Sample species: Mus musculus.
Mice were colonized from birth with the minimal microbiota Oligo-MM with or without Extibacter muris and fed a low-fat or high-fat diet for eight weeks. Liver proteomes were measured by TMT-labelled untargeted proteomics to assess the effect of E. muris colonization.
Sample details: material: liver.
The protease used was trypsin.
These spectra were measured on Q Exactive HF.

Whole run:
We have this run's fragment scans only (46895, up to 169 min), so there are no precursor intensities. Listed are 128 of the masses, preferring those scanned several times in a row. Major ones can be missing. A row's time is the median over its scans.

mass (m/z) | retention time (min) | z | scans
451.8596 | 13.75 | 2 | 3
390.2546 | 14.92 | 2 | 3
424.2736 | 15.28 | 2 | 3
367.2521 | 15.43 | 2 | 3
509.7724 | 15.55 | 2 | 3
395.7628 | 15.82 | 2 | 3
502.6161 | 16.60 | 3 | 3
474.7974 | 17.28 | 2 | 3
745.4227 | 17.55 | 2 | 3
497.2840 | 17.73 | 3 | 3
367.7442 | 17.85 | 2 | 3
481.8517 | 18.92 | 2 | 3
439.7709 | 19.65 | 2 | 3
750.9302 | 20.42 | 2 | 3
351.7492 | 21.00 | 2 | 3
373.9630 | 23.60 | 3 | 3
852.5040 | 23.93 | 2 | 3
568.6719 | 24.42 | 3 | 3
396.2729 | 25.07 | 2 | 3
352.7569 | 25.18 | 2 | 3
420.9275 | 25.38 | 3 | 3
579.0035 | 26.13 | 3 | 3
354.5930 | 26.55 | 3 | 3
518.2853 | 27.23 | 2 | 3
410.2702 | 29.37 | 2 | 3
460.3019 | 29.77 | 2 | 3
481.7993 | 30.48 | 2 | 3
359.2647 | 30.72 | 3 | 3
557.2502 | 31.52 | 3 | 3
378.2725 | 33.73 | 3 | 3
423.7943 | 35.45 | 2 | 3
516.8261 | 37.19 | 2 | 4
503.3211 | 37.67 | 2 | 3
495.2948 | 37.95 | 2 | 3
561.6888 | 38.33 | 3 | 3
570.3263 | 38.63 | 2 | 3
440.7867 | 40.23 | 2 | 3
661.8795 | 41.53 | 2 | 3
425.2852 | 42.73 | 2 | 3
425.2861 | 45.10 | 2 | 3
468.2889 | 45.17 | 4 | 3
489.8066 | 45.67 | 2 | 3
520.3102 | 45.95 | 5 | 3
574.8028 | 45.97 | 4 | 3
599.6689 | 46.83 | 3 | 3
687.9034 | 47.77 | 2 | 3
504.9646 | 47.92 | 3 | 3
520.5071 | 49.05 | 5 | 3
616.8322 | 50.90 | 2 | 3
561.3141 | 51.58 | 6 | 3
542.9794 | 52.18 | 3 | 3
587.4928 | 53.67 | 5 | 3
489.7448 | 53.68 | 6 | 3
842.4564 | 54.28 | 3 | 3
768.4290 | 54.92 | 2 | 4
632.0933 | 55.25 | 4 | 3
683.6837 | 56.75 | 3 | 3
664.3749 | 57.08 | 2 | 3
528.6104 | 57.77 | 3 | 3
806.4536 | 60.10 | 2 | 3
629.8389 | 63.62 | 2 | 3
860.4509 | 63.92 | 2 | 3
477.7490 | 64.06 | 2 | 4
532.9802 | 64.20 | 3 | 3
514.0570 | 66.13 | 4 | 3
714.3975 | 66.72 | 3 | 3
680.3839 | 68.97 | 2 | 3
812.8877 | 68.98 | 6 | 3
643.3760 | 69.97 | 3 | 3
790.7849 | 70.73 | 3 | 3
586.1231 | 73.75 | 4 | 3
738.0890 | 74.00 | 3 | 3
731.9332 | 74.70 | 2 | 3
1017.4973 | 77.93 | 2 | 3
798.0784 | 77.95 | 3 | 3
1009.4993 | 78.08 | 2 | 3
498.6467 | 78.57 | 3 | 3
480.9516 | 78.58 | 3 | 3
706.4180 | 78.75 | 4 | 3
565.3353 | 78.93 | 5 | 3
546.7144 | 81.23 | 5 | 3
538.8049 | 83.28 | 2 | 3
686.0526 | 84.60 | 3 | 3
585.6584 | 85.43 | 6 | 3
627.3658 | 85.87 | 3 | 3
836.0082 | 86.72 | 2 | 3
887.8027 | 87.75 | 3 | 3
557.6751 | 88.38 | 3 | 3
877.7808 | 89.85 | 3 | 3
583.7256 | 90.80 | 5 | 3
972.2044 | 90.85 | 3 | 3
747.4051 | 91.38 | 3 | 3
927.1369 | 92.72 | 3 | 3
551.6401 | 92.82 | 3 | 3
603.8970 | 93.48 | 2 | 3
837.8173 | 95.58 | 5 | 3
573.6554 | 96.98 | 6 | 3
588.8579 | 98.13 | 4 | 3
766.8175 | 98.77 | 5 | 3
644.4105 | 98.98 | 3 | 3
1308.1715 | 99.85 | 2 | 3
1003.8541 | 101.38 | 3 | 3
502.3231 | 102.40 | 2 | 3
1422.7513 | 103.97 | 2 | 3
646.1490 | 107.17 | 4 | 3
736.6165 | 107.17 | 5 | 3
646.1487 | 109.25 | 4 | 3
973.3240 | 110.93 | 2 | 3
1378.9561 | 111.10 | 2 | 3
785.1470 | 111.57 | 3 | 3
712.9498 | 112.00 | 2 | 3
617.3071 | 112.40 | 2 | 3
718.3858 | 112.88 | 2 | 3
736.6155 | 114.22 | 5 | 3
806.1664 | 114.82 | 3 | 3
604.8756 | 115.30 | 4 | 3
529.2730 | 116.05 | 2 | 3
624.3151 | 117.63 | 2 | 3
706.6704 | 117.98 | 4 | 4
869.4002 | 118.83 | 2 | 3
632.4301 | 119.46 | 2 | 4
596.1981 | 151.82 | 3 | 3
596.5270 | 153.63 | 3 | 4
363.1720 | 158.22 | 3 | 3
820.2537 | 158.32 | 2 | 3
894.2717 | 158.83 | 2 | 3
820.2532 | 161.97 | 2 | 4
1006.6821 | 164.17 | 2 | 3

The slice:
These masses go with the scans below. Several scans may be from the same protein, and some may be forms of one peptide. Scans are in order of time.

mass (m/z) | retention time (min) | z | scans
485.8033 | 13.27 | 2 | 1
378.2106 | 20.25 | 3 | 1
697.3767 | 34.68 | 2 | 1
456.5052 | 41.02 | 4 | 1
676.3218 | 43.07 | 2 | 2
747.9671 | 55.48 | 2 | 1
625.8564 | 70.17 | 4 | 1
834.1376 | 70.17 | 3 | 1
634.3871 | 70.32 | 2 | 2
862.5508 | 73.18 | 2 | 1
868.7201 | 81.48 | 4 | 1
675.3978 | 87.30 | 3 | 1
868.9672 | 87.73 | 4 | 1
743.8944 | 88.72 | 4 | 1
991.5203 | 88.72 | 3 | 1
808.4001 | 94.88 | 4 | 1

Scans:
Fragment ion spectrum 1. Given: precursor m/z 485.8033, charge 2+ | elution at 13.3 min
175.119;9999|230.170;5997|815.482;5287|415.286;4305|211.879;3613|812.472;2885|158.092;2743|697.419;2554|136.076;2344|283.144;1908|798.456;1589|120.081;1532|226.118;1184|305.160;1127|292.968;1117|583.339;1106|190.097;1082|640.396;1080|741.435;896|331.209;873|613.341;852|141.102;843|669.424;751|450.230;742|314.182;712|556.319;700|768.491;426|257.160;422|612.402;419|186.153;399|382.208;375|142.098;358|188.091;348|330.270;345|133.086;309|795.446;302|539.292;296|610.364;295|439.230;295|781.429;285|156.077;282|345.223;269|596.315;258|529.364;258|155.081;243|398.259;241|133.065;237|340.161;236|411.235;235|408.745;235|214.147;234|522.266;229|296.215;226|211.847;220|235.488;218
Best candidate: (tmt)-KGPQGVR
Confidence: 0.40
Other candidates: K(tmt)GPQGVR (prob. 0.30)
Positional isomers that this scan does not fully resolve.
From: Keratin, type I cytoskeletal 18 (Krt18, P05784) (or a close relative), if the peptide is right
Labelled peaks, assuming the first: y1-17 158.092; y1 175.119; cleaved tag 230.170; y2-17 257.160; y3-17 314.182; a1 330.270; y3 331.209; internal-GPQG 340.161; internal-PQGV 382.208; b2-17 398.259; b2 415.286; y5-17 539.292; y5 556.319; y6-17 596.315; a4 612.402; y6 613.341; b4 640.396; a5 669.424; b5 697.419

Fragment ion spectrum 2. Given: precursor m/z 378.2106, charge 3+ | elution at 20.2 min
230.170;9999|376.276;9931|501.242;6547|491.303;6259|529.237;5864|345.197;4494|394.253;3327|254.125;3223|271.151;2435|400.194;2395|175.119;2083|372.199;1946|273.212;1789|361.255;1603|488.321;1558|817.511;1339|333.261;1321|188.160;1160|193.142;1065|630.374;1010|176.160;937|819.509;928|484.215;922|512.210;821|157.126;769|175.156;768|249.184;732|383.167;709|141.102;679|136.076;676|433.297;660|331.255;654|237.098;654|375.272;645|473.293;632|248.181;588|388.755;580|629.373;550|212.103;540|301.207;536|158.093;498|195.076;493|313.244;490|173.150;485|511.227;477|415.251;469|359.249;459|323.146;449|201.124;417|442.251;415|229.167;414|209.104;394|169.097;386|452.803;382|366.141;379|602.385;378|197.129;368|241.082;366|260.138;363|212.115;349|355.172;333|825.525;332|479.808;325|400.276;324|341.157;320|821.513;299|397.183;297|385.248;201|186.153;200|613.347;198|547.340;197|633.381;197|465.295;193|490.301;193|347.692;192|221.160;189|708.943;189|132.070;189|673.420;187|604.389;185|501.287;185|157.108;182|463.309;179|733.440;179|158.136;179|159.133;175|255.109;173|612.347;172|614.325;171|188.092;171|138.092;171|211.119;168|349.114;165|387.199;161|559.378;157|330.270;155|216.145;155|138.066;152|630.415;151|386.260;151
Best candidate: NREELDK(tmt)
Confidence: 0.98
From: Keratin, type I cytoskeletal 18 (Krt18, P05784) (or a close relative)
Labelled peaks: cleaved tag 230.170; b2-17 254.125; b2 271.151; y1-17 359.249; a3 372.199; y1 376.276; b3-17 383.167; b3 400.194; y2-18 473.293; y2 491.303; a4 501.242; b4-18 511.227; b4-17 512.210; b4 529.237; y3 604.389

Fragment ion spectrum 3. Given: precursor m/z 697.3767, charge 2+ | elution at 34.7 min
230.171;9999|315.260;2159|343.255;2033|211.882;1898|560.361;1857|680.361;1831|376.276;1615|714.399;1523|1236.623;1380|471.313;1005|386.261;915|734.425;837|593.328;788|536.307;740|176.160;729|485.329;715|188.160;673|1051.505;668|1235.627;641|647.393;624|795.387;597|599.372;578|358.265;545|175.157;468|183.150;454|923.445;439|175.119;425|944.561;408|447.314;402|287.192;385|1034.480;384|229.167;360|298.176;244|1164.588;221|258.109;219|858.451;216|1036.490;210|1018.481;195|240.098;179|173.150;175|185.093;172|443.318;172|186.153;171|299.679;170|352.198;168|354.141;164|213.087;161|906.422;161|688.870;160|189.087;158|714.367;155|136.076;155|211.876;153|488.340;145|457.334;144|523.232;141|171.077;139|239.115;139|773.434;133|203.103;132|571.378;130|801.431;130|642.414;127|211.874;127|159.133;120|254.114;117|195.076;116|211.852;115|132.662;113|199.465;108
Best candidate: (tmt)-IQQDSGC(cam)K(tmt)
Confidence: 0.99
From: Far upstream element-binding protein 2 (Khsrp, Q3U0V1)
Labelled peaks: cleaved tag 230.171; a1 315.260; b1 343.255; y1-18 358.265; y1 376.276; a2 443.318; b2 471.313; y2 536.307; a3 571.378; y3 593.328; b3 599.372; y4 680.361; p-17^2+ 688.870; b4 714.399; a5 773.434; y5 795.387; b5 801.431; b6 858.451; y6-17 906.422; y6 923.445; b7 1018.481; y7-17 1034.480; y7 1051.505

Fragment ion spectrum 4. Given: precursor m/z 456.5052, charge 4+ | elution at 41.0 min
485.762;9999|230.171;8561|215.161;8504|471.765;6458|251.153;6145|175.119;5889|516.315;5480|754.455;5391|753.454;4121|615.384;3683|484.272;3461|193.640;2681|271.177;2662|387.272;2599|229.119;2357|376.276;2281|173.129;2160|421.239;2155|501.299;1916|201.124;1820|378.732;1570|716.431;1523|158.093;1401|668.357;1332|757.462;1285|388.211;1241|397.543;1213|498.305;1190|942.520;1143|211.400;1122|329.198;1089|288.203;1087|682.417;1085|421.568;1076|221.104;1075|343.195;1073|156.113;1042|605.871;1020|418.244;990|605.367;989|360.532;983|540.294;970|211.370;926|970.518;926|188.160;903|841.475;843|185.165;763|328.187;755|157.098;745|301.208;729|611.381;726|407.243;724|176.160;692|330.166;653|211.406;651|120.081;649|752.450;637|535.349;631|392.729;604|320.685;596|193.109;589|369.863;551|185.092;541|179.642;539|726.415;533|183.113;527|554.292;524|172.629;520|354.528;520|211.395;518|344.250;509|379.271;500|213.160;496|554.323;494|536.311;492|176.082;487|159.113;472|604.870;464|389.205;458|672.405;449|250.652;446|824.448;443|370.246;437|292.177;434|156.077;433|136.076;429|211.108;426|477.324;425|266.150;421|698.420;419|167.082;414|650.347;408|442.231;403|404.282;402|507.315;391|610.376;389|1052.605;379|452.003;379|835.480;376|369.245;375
Best candidate: (tmt)-RDPSVGEHTVEVLR
Confidence: 0.99
From: Alpha-methylacyl-CoA racemase (Amacr, O09174)
Labelled peaks: internal-VG 157.098; y1-17 158.093; internal-PS-18 167.082; internal-TV-28 173.129; y1 175.119; internal-TV-18 183.113; internal-PS 185.092; internal-VL-28 185.165; b1^2+ 193.640; internal-TV 201.124; internal-VE-18 211.108; internal-VL 213.160; internal-VE 229.119; cleaved tag 230.171; b2^2+ 251.153; y2-17 271.177; y2 288.203; internal-VEV 328.187; internal-TVE 330.166; b4^2+ 343.195; b8^3+ 369.863; y3-17 370.246; y3 387.272; b5^2+ 392.729; y7-18^2+ 418.244; b6^2+ 421.239; p-18^4+ 452.003; b2-17 484.272; b7^2+ 485.762; y4-18 498.305; b2 501.299; y4 516.315; b8^2+ 554.292; y5 615.384; b4-17 668.357; y6-18 698.420; y6 716.431; b6-17 824.448; y7-18 835.480; b6 841.475; a7 942.520; b7 970.518

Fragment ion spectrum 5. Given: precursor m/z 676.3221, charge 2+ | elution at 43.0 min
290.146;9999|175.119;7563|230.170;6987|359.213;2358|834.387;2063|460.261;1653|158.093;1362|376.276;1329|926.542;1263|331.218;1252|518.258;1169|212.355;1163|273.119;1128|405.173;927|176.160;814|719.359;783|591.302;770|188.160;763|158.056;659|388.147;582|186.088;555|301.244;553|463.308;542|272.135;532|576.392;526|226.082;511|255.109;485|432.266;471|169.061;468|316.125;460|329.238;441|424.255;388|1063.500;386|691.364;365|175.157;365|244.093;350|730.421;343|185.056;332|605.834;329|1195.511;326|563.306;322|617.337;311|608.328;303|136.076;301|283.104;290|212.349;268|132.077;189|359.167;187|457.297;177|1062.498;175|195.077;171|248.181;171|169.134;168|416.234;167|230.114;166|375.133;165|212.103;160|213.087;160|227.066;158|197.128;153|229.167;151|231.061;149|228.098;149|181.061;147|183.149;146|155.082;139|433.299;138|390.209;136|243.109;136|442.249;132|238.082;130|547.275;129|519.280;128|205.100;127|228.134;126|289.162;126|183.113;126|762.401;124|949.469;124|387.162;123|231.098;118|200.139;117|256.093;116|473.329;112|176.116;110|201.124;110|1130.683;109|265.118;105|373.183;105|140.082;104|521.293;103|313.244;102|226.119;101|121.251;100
Best candidate: (tmt)-ETMQDLN(deam)DR
Confidence: 0.99
From: Keratin, type I cytoskeletal 18 (Krt18, P05784) (or a close relative)
Labelled peaks: y1-17 158.093; y1 175.119; cleaved tag 230.170; internal-N(deam)D 231.061; internal-QD 244.093; y2-18 272.135; y2-17 273.119; y2 290.146; a1 331.218; b1 359.213; internal-MQD 375.133; y3-18 387.162; y3-17 388.147; y3 405.173; a2 432.266; b2-18 442.249; b2 460.261; y4 518.258; a3 563.306; b3 591.302; a4 691.364; b4 719.359; b5 834.387; b7 1062.498

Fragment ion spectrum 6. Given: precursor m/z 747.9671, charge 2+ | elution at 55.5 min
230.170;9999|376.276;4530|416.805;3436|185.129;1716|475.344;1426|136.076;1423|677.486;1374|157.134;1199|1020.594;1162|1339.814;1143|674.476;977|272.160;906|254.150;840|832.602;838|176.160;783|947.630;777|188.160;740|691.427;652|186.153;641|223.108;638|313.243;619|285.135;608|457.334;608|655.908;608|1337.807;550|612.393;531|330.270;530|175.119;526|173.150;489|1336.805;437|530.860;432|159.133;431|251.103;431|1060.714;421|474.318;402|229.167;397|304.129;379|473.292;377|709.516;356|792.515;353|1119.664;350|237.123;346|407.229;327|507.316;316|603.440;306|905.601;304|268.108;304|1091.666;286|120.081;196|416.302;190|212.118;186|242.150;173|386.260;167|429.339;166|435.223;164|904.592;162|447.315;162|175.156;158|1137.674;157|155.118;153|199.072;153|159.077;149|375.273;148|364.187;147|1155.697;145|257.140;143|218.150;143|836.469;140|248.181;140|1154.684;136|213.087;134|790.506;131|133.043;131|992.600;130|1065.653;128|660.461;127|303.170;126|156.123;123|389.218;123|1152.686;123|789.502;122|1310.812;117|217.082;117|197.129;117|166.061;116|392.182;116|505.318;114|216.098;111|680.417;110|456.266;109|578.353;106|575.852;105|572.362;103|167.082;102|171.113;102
Best candidate: LASYLDK(tmt)VK(tmt)
Confidence: 0.99
From: Keratin, type I cytoskeletal 18 (Krt18, P05784) (or a close relative)
Labelled peaks: Imm-Y 136.076; a2 157.134; b2 185.129; cleaved tag 230.170; b3-18 254.150; b3 272.160; internal-SYL 364.187; y1 376.276; internal-YLD 392.182; a4 407.229; b4 435.223; y2-18 457.334; y4^2+ 474.318; y2 475.344; y5^2+ 530.860; internal-DK(tmt)V 572.362; y6^2+ 612.393; y7^2+ 655.908; y8^2+ 691.427; y3 832.602; y4 947.630; a7 992.600; b7 1020.594; y5 1060.714; a8 1091.666; b8 1119.664; y7 1310.812

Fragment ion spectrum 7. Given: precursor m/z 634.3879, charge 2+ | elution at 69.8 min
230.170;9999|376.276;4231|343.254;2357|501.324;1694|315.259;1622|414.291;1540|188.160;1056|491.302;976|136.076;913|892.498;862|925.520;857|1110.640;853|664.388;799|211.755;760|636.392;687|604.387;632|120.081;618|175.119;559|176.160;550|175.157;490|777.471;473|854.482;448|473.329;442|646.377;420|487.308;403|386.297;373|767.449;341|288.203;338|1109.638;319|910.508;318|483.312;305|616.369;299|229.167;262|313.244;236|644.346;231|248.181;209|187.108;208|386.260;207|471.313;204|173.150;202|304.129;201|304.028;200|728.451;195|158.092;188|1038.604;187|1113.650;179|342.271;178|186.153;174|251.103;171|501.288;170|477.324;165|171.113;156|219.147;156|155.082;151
Best candidate: (tmt)-LASYLDK(tmt)
Confidence: 0.99
From: Keratin, type I cytoskeletal 18 (Krt18, P05784) (or a close relative)
Labelled peaks: Imm-Y 136.076; cleaved tag 230.170; internal-SY 251.103; a1 315.259; b1 343.254; y1 376.276; a2 386.297; b2 414.291; a3 473.329; b3-18 483.312; y2 491.302; b3 501.324; y3 604.387; a4 636.392; b4-18 646.377; b4 664.388; y4 767.449; b5 777.471; y5 854.482; b6 892.498; y6 925.520

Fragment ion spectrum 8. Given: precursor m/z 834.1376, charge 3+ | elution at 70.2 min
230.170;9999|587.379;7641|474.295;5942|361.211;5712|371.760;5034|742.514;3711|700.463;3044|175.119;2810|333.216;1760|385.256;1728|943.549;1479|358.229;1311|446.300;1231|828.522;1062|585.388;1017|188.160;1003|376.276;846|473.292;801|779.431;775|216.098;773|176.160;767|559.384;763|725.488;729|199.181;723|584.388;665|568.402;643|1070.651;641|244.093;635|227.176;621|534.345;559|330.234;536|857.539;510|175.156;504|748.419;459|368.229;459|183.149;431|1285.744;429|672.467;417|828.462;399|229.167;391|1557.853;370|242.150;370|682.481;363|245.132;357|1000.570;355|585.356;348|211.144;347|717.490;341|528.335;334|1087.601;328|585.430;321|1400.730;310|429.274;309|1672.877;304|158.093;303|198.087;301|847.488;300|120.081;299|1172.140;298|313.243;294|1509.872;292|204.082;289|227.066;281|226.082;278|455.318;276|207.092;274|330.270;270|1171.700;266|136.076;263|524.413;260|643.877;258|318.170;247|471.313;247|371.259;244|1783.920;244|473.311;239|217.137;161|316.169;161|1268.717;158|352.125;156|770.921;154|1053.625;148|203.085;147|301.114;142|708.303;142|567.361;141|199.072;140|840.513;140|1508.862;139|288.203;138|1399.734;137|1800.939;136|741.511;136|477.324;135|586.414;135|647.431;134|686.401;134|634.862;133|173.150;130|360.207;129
Best candidate: (tmt)-MILIQDGSQNTNVDK(tmt)PLR
Confidence: 0.99
From: Far upstream element-binding protein 2 (Khsrp, Q3U0V1)
Labelled peaks: y1-17 158.093; y1 175.119; internal-PL-28 183.149; internal-SQ-18 198.087; internal-IL-28 199.181; internal-PL 211.144; internal-SQ 216.098; internal-IL 227.176; cleaved tag 230.170; internal-IQ 242.150; internal-QD 244.093; y2 288.203; internal-QDG 301.114; a1 333.216; b1 361.211; y3-17 368.229; y4^2+ 371.760; y3 385.256; y5^2+ 429.274; a2 446.300; internal-K(tmt)P 455.318; internal-DK(tmt) 473.292; b2 474.295; a3 559.384; internal-K(tmt)PL 568.402; b3 587.379; y9-17^2+ 634.862; a4 672.467; internal-NVDK(tmt) 686.401; b4 700.463; y4-17 725.488; y4 742.514; y12-17^2+ 770.921; y12^2+ 779.431; p-17^3+ 828.462; b5 828.522; y5-17 840.513; y5 857.539; b6 943.549; b7 1000.570; y7-17 1053.625; y7 1070.651; b8 1087.601; y8 1171.700; y9-17 1268.717; y9 1285.744; y12 1557.853; y13 1672.877; y14-17 1783.920; y14 1800.939
Likely also present: (tmt)-QLGGYVATIGTK(tmt) (2+), giving y1 376.276; b2 471.313; y2 477.324; b3 528.335; y3 534.345; b4 585.356; y4 647.431; b5 748.419; b6 847.488

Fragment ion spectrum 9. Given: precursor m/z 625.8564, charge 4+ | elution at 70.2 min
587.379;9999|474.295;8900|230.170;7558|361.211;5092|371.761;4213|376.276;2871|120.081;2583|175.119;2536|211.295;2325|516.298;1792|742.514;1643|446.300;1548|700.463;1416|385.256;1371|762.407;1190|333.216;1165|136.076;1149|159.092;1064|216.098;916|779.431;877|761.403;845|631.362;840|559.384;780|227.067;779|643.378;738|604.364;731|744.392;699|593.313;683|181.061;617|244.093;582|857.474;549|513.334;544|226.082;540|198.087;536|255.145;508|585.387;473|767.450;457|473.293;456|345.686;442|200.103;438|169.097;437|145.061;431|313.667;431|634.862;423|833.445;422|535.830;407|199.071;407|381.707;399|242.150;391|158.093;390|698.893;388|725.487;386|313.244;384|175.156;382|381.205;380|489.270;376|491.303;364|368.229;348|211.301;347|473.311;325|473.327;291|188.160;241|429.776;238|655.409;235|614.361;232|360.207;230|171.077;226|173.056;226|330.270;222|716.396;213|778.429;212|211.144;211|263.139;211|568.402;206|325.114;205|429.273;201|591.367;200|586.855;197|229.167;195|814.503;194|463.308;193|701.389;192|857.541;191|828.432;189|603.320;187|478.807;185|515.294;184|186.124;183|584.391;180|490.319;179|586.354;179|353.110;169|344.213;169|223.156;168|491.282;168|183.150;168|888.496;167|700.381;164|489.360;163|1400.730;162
The same neutral mass as scan 8, at another charge and at about the same time. The peaks in common include scan 8's b4, y1, y3, y4, y4^2+, y5, y5^2+ and y12^2+.
Best candidate: (tmt)-MILIQDGSQNTNVDK(tmt)PLR
Confidence: 0.99
From: Far upstream element-binding protein 2 (Khsrp, Q3U0V1)
Labelled peaks: internal-GS 145.061; y1-17 158.093; internal-DG 173.056; y1 175.119; internal-PL-28 183.150; internal-SQ-18 198.087; internal-PL 211.144; internal-SQ 216.098; cleaved tag 230.170; internal-IQ 242.150; internal-QD 244.093; a1 333.216; b1 361.211; y3-17 368.229; y4^2+ 371.761; y3 385.256; y5^2+ 429.273; a2 446.300; internal-DK(tmt) 473.293; b2 474.295; y6^2+ 478.807; y7^2+ 535.830; a3 559.384; internal-K(tmt)PL 568.402; y8^2+ 586.354; y8^2+ 13C 586.855; b3 587.379; y9-17^2+ 634.862; y9^2+ 643.378; y10-17^2+ 698.893; b4 700.463; y4-17 725.487; y4 742.514; y12^2+ 779.431; y13-17^2+ 828.432; y5 857.541

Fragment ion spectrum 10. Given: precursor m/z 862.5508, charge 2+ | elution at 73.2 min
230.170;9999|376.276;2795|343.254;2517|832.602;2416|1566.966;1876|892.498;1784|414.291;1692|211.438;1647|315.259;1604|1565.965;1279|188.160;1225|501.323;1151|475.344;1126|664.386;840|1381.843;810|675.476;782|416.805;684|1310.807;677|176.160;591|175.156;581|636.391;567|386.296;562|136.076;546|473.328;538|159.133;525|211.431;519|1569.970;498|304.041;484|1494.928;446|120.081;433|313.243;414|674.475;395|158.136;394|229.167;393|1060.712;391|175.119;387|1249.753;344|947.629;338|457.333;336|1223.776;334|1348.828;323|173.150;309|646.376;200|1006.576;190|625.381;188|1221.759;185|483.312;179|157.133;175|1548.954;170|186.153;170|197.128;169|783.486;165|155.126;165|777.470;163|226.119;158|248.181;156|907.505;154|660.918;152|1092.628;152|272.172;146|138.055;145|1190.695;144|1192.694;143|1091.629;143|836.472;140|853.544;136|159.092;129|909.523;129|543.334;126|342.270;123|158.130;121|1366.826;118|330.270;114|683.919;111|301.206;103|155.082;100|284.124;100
Relative to scan 6, this peptide measures about 229.17 Da heavier. Recurring here: that scan's y1, y2, y3, y4, y5 and y7. Moved by the same mass: that scan's b2 to 414.291, b3 to 501.323, b4 to 664.386, b7 to 1249.753, b8 to 1348.828.
Best candidate: (tmt)-LASYLDK(tmt)VK(tmt)
Confidence: 0.99
From: Keratin, type I cytoskeletal 18 (Krt18, P05784) (or a close relative)
Labelled peaks: Imm-Y 136.076; cleaved tag 230.170; a1 315.259; b1 343.254; y1 376.276; a2 386.296; b2 414.291; y2-18 457.333; a3 473.328; y2 475.344; b3-18 483.312; b3 501.323; b7^2+ 625.381; a4 636.391; b4-18 646.376; b4 664.386; b5 777.470; y3 832.602; p-18^2+ 853.544; b6 892.498; y4 947.629; y5 1060.712; a7 1221.759; y6 1223.776; b7 1249.753; y7 1310.807; b8 1348.828; y8 1381.843

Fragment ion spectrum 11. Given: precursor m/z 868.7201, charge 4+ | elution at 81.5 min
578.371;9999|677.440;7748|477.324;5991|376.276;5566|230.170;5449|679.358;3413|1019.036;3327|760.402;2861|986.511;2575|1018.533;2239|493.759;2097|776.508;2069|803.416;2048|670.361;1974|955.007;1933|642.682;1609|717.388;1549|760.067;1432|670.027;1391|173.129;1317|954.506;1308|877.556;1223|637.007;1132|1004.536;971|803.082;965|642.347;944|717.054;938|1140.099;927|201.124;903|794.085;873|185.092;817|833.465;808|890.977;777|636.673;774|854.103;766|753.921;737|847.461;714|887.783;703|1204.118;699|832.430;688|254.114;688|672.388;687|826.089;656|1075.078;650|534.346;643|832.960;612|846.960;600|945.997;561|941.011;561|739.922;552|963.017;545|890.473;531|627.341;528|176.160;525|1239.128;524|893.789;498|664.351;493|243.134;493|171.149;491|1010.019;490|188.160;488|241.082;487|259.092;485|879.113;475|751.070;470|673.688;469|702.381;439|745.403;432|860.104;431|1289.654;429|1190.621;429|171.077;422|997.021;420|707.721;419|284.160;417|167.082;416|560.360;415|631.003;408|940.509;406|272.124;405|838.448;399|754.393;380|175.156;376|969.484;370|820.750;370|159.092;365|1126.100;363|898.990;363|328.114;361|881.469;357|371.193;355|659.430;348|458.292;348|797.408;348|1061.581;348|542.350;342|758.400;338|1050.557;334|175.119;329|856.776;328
Best candidate: (tmt)-NREELDK(tmt)YWSQQIEESTTVVTTK(tmt)
Confidence: 0.99
From: Keratin, type I cytoskeletal 18 (Krt18, P05784) (or a close relative)
Labelled peaks: Imm-W 159.092; internal-TV-28 173.129; internal-TV 201.124; cleaved tag 230.170; internal-EE-18 241.082; internal-EL 243.134; internal-EE 259.092; b4-17^2+ 371.193; y1 376.276; y2 477.324; b6^2+ 493.759; y3-18 560.360; y3 578.371; b11^3+ 636.673; b11^3+ 13C 637.007; y4-18 659.430; b7^2+ 672.388; y4 677.440; b12^3+ 679.358; b13^3+ 717.054; b13^3+ 13C 717.388; b8-17^2+ 745.403; b8^2+ 753.921; b4 758.400; b14^3+ 760.067; b14^3+ 13C 760.402; y5 776.508; b15^3+ 803.082; b15^3+ 13C 803.416; b9-17^2+ 838.448; b9^2+ 846.960; b9^2+ 13C 847.461; y6 877.556; b10-18^2+ 881.469; b10^2+ 890.473; b10^2+ 13C 890.977; b11-17^2+ 945.997; b11^2+ 954.506; b11^2+ 13C 955.007; b6-17 969.484; b6 986.511; b12-17^2+ 1010.019; b12^2+ 1018.533; b12^2+ 13C 1019.036; b13^2+ 1075.078; b15^2+ 1204.118; b16-17^2+ 1239.128; b17-17^2+ 1289.654

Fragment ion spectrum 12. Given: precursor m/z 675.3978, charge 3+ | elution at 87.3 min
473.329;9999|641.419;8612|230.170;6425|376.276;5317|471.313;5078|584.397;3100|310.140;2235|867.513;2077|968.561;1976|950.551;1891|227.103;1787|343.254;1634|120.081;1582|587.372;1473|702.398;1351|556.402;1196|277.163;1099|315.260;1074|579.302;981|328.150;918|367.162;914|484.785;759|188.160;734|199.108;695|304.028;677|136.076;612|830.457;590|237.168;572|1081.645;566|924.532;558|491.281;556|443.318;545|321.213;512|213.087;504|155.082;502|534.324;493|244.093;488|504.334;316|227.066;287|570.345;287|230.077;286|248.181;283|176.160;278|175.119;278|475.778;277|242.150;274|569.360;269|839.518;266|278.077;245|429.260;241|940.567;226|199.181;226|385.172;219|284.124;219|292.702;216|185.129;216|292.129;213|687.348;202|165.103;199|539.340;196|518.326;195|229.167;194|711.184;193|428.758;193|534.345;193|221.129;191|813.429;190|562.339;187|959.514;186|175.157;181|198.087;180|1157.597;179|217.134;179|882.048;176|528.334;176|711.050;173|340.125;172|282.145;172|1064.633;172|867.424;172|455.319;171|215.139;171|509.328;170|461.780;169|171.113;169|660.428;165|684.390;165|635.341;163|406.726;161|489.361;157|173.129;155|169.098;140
Best candidate: (tmt)-LQLGPETLLQDNPK(tmt)
Confidence: 0.99
From: Alpha-methylacyl-CoA racemase (Amacr, O09174)
Labelled peaks: internal-GP 155.082; internal-LG 171.113; internal-PE-28 199.108; internal-TL 215.139; internal-PE 227.103; internal-DN 230.077; cleaved tag 230.170; y2^2+ 237.168; internal-QL 242.150; internal-QD 244.093; internal-GPE 284.124; internal-PET-18 310.140; a1 315.260; internal-PET 328.150; b1 343.254; y1 376.276; internal-GPET 385.172; y5-18^2+ 406.726; a2 443.318; y2-18 455.319; b2 471.313; y2 473.329; a3 556.402; y3-18 569.360; y3-17 570.345; b3 584.397; y3 587.372; y9-17^2+ 635.341; b4 641.419; y4-18 684.390; y4 702.398; y5-17 813.429; y5 830.457; a6 839.518; b6 867.513; a7 940.567; b7-18 950.551; b7 968.561; b8 1081.645

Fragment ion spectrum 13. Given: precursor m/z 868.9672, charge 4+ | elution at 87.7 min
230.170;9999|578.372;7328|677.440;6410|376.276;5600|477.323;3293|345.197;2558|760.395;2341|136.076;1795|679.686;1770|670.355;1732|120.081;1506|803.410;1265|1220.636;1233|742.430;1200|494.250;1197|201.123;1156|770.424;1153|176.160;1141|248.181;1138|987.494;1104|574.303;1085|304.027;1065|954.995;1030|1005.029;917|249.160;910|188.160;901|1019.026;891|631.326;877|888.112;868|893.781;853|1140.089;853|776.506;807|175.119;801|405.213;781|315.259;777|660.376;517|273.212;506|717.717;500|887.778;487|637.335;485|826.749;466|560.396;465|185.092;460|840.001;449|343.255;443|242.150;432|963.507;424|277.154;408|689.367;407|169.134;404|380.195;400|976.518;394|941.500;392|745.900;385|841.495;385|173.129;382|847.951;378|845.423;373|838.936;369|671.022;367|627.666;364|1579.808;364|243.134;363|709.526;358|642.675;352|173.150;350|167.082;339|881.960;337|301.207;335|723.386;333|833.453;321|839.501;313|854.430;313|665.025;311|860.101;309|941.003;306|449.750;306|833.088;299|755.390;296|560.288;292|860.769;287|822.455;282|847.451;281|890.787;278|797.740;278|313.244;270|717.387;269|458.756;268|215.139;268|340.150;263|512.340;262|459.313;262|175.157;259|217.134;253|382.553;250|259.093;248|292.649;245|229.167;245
Against scan 11, this peptide measures about 0.99 Da heavier. Recurring here: scan 11's y1, y2, y3, y4 and y5. Shifted by that mass, divided by the ion's charge: scan 11's b6 to 987.494, b6^2+ to 494.250, b9^2+ to 847.451, b11^2+ to 954.995, b12^2+ to 1019.026.
Best candidate: (tmt)-N(deam)REELDK(tmt)YWSQQIEESTTVVTTK(tmt)
Confidence: 0.99
From: Keratin, type I cytoskeletal 18 (Krt18, P05784) (or a close relative)
Labelled peaks: Imm-Y 136.076; internal-TV-28 173.129; internal-TV 201.123; internal-EL-28 215.139; cleaved tag 230.170; b2-18^2+ 242.150; internal-EL 243.134; internal-EE 259.093; b1 345.197; y1 376.276; b4^2+ 380.195; y2-18 459.313; y2 477.323; b6^2+ 494.250; y3 578.372; y4 677.440; b12^3+ 679.686; b13^3+ 717.387; b13^3+ 13C 717.717; b8-17^2+ 745.900; b14^3+ 760.395; y5 776.506; b15^3+ 803.410; b9-17^2+ 838.936; b9^2+ 847.451; b9^2+ 13C 847.951; b10-18^2+ 881.960; b11^2+ 954.995; b6 987.494; b12^2+ 1019.026; b14^2+ 1140.089

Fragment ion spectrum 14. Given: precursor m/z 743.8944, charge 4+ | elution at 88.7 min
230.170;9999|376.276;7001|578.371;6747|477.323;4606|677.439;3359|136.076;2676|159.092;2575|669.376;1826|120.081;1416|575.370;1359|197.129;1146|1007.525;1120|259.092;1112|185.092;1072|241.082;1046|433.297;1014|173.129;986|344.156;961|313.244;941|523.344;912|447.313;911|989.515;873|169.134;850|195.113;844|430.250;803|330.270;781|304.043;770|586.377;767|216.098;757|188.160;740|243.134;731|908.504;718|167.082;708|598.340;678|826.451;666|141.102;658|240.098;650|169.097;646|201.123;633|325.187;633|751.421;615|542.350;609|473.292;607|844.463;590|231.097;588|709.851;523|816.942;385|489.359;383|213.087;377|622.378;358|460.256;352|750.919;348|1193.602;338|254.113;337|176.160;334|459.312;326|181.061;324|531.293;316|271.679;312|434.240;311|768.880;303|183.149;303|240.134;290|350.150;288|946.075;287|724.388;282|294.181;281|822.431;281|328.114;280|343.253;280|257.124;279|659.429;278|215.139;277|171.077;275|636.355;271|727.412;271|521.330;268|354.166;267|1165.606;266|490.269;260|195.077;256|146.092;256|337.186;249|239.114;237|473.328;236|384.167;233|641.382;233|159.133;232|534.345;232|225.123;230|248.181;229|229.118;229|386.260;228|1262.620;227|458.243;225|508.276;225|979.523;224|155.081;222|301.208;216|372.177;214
Compared with scan 11, this peptide measures about 499.30 Da lighter. Shared peaks include scan 11's y1, y2, y3 and y4. Shifted by that mass, divided by the ion's charge: that scan's b4 to 259.092 (b2 here), b12^2+ to 768.880 (b10^2+ here).
Best candidate: EELDK(tmt)YWSQQIEESTTVVTTK(tmt)
Confidence: 0.99
From: Keratin, type I cytoskeletal 18 (Krt18, P05784) (or a close relative)
Labelled peaks: Imm-Y 136.076; Imm-W 159.092; internal-TV-28 173.129; internal-TV 201.123; internal-EL-28 215.139; internal-SQ 216.098; internal-EL-18 225.123; internal-LD 229.118; cleaved tag 230.170; a2 231.097; b2-18 241.082; internal-EL 243.134; internal-QQ 257.124; b2 259.092; internal-SQQ 344.156; internal-YW 350.150; b3-18 354.166; b3 372.177; y1 376.276; y2-18 459.312; internal-DK(tmt) 473.292; y2 477.323; internal-K(tmt)Y 521.330; y3 578.371; internal-LDK(tmt) 586.377; internal-DK(tmt)Y 636.355; y4-18 659.429; y4 677.439; b10^2+ 768.880; internal-DK(tmt)YW 822.431; b5-18 826.451; b5 844.463; a6 979.523; b6-18 989.515; b6 1007.525; a7 1165.606; b7 1193.602; b8-18 1262.620

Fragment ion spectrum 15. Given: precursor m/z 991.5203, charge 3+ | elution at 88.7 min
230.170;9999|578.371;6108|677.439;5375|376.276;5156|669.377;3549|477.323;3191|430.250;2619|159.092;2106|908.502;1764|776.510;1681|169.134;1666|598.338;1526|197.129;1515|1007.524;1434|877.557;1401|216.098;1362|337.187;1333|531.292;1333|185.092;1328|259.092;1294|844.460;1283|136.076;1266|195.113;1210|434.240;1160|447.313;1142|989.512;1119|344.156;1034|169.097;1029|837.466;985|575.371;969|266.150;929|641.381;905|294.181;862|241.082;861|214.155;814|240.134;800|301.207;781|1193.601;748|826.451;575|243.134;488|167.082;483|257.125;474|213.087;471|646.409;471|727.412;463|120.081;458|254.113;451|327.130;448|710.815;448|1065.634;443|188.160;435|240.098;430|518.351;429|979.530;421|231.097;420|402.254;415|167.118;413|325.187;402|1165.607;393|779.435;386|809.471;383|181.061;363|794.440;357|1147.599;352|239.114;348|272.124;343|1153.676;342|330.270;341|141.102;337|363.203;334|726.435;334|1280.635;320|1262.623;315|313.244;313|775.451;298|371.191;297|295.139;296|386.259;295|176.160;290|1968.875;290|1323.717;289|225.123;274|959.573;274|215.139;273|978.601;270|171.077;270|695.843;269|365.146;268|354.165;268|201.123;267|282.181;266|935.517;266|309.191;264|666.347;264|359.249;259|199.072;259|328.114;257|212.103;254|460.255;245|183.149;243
Same neutral mass as scan 14, at another charge and at about the same time. The peaks in common include scan 14's b2, b5, b6, b7, y1, y2, y3 and y4.
Best candidate: EELDK(tmt)YWSQQIEESTTVVTTK(tmt)
Confidence: 0.99
From: Keratin, type I cytoskeletal 18 (Krt18, P05784) (or a close relative)
Labelled peaks: Imm-Y 136.076; Imm-W 159.092; cleaved tag 230.170; a2 231.097; b2-18 241.082; b2 259.092; internal-SQQ 344.156; b3-18 354.165; y1-17 359.249; internal-QIE 371.191; y1 376.276; y2 477.323; y3 578.371; y4 677.439; b9-18^2+ 695.843; y5 776.510; internal-K(tmt)YWS 794.440; b5-18 826.451; b5 844.460; y6 877.557; y7 978.601; a6 979.530; b6-18 989.512; b6 1007.524; y8 1065.634; a7 1165.607; b7 1193.601; b8-18 1262.623; b8 1280.635; y10 1323.717

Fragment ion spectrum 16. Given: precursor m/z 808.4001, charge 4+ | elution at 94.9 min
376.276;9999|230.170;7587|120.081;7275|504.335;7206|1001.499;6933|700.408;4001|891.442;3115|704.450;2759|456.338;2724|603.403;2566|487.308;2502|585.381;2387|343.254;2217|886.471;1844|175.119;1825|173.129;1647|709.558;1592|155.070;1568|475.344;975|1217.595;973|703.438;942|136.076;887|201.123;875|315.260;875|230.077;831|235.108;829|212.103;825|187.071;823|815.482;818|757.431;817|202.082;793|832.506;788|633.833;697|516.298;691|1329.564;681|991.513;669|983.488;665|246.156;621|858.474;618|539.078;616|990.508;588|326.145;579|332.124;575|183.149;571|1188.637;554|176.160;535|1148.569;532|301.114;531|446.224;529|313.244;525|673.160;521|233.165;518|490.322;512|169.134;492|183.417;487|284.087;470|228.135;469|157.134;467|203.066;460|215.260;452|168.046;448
Best candidate: (tmt)-LLEDGEDFSLNDALDSSNSM(ox)QTVQK(tmt)
Confidence: 0.99
From: Keratin, type I cytoskeletal 18 (Krt18, P05784) (or a close relative)
Labelled peaks: Imm-F 120.081; internal-SL-28 173.129; internal-GE 187.071; internal-SL 201.123; internal-SN 202.082; internal-DS 203.066; internal-LN 228.135; internal-ND 230.077; cleaved tag 230.170; internal-FS 235.108; internal-NDA 301.114; a1 315.260; b1 343.254; y1 376.276; b2 456.338; y2-17 487.308; y2 504.335; b3 585.381; y3 603.403; b4 700.408; y4 704.450; b5 757.431; y5-17 815.482; y5 832.506; a6 858.474; b6 886.471; b7-18 983.488; b7 1001.499; b8 1148.569; b9-18 1217.595

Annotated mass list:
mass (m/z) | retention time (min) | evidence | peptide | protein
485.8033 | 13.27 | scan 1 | (tmt)-KGPQGVR (only a guess) | Krt18 (or a close relative), if the peptide is right
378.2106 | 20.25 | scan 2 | NREELDK(tmt) | Krt18 (or a close relative)
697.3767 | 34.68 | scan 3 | (tmt)-IQQDSGC(cam)K(tmt) | Khsrp
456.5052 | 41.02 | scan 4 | (tmt)-RDPSVGEHTVEVLR | Amacr
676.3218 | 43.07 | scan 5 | (tmt)-ETMQDLN(deam)DR | Krt18 (or a close relative)
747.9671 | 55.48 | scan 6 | LASYLDK(tmt)VK(tmt) | Krt18 (or a close relative)
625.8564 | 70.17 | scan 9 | (tmt)-MILIQDGSQNTNVDK(tmt)PLR | Khsrp
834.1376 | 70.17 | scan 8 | (tmt)-MILIQDGSQNTNVDK(tmt)PLR | Khsrp
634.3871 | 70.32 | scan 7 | (tmt)-LASYLDK(tmt) | Krt18 (or a close relative)
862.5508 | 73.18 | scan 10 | (tmt)-LASYLDK(tmt)VK(tmt) | Krt18 (or a close relative)
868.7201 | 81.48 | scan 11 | (tmt)-NREELDK(tmt)YWSQQIEESTTVVTTK(tmt) | Krt18 (or a close relative)
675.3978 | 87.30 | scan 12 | (tmt)-LQLGPETLLQDNPK(tmt) | Amacr
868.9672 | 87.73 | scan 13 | (tmt)-N(deam)REELDK(tmt)YWSQQIEESTTVVTTK(tmt) | Krt18 (or a close relative)
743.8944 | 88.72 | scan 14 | EELDK(tmt)YWSQQIEESTTVVTTK(tmt) | Krt18 (or a close relative)
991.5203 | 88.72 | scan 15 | EELDK(tmt)YWSQQIEESTTVVTTK(tmt) | Krt18 (or a close relative)
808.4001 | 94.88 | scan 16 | (tmt)-LLEDGEDFSLNDALDSSNSM(ox)QTVQK(tmt) | Krt18 (or a close relative)

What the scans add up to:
- Scans 2, 5, 6, 7, 10, 11, 13, 14, 15 and 16: 7 peptides of Keratin, type I cytoskeletal 18 (Krt18, P05784). These scans cover residues 74-91, 256-278 and 376-400 of its 423 residues. 2 of the peptides could also come from a close relative. Scan 1 may belong here too.
- Scans 3, 8 and 9: 2 peptides of Far upstream element-binding protein 2 (Khsrp, Q3U0V1). These scans cover residues 171-178 and 268-285 of its 748 residues.
- Scans 4 and 12: 2 peptides of Alpha-methylacyl-CoA racemase (Amacr, O09174). These scans cover residues 87-100 and 341-354 of its 381 residues.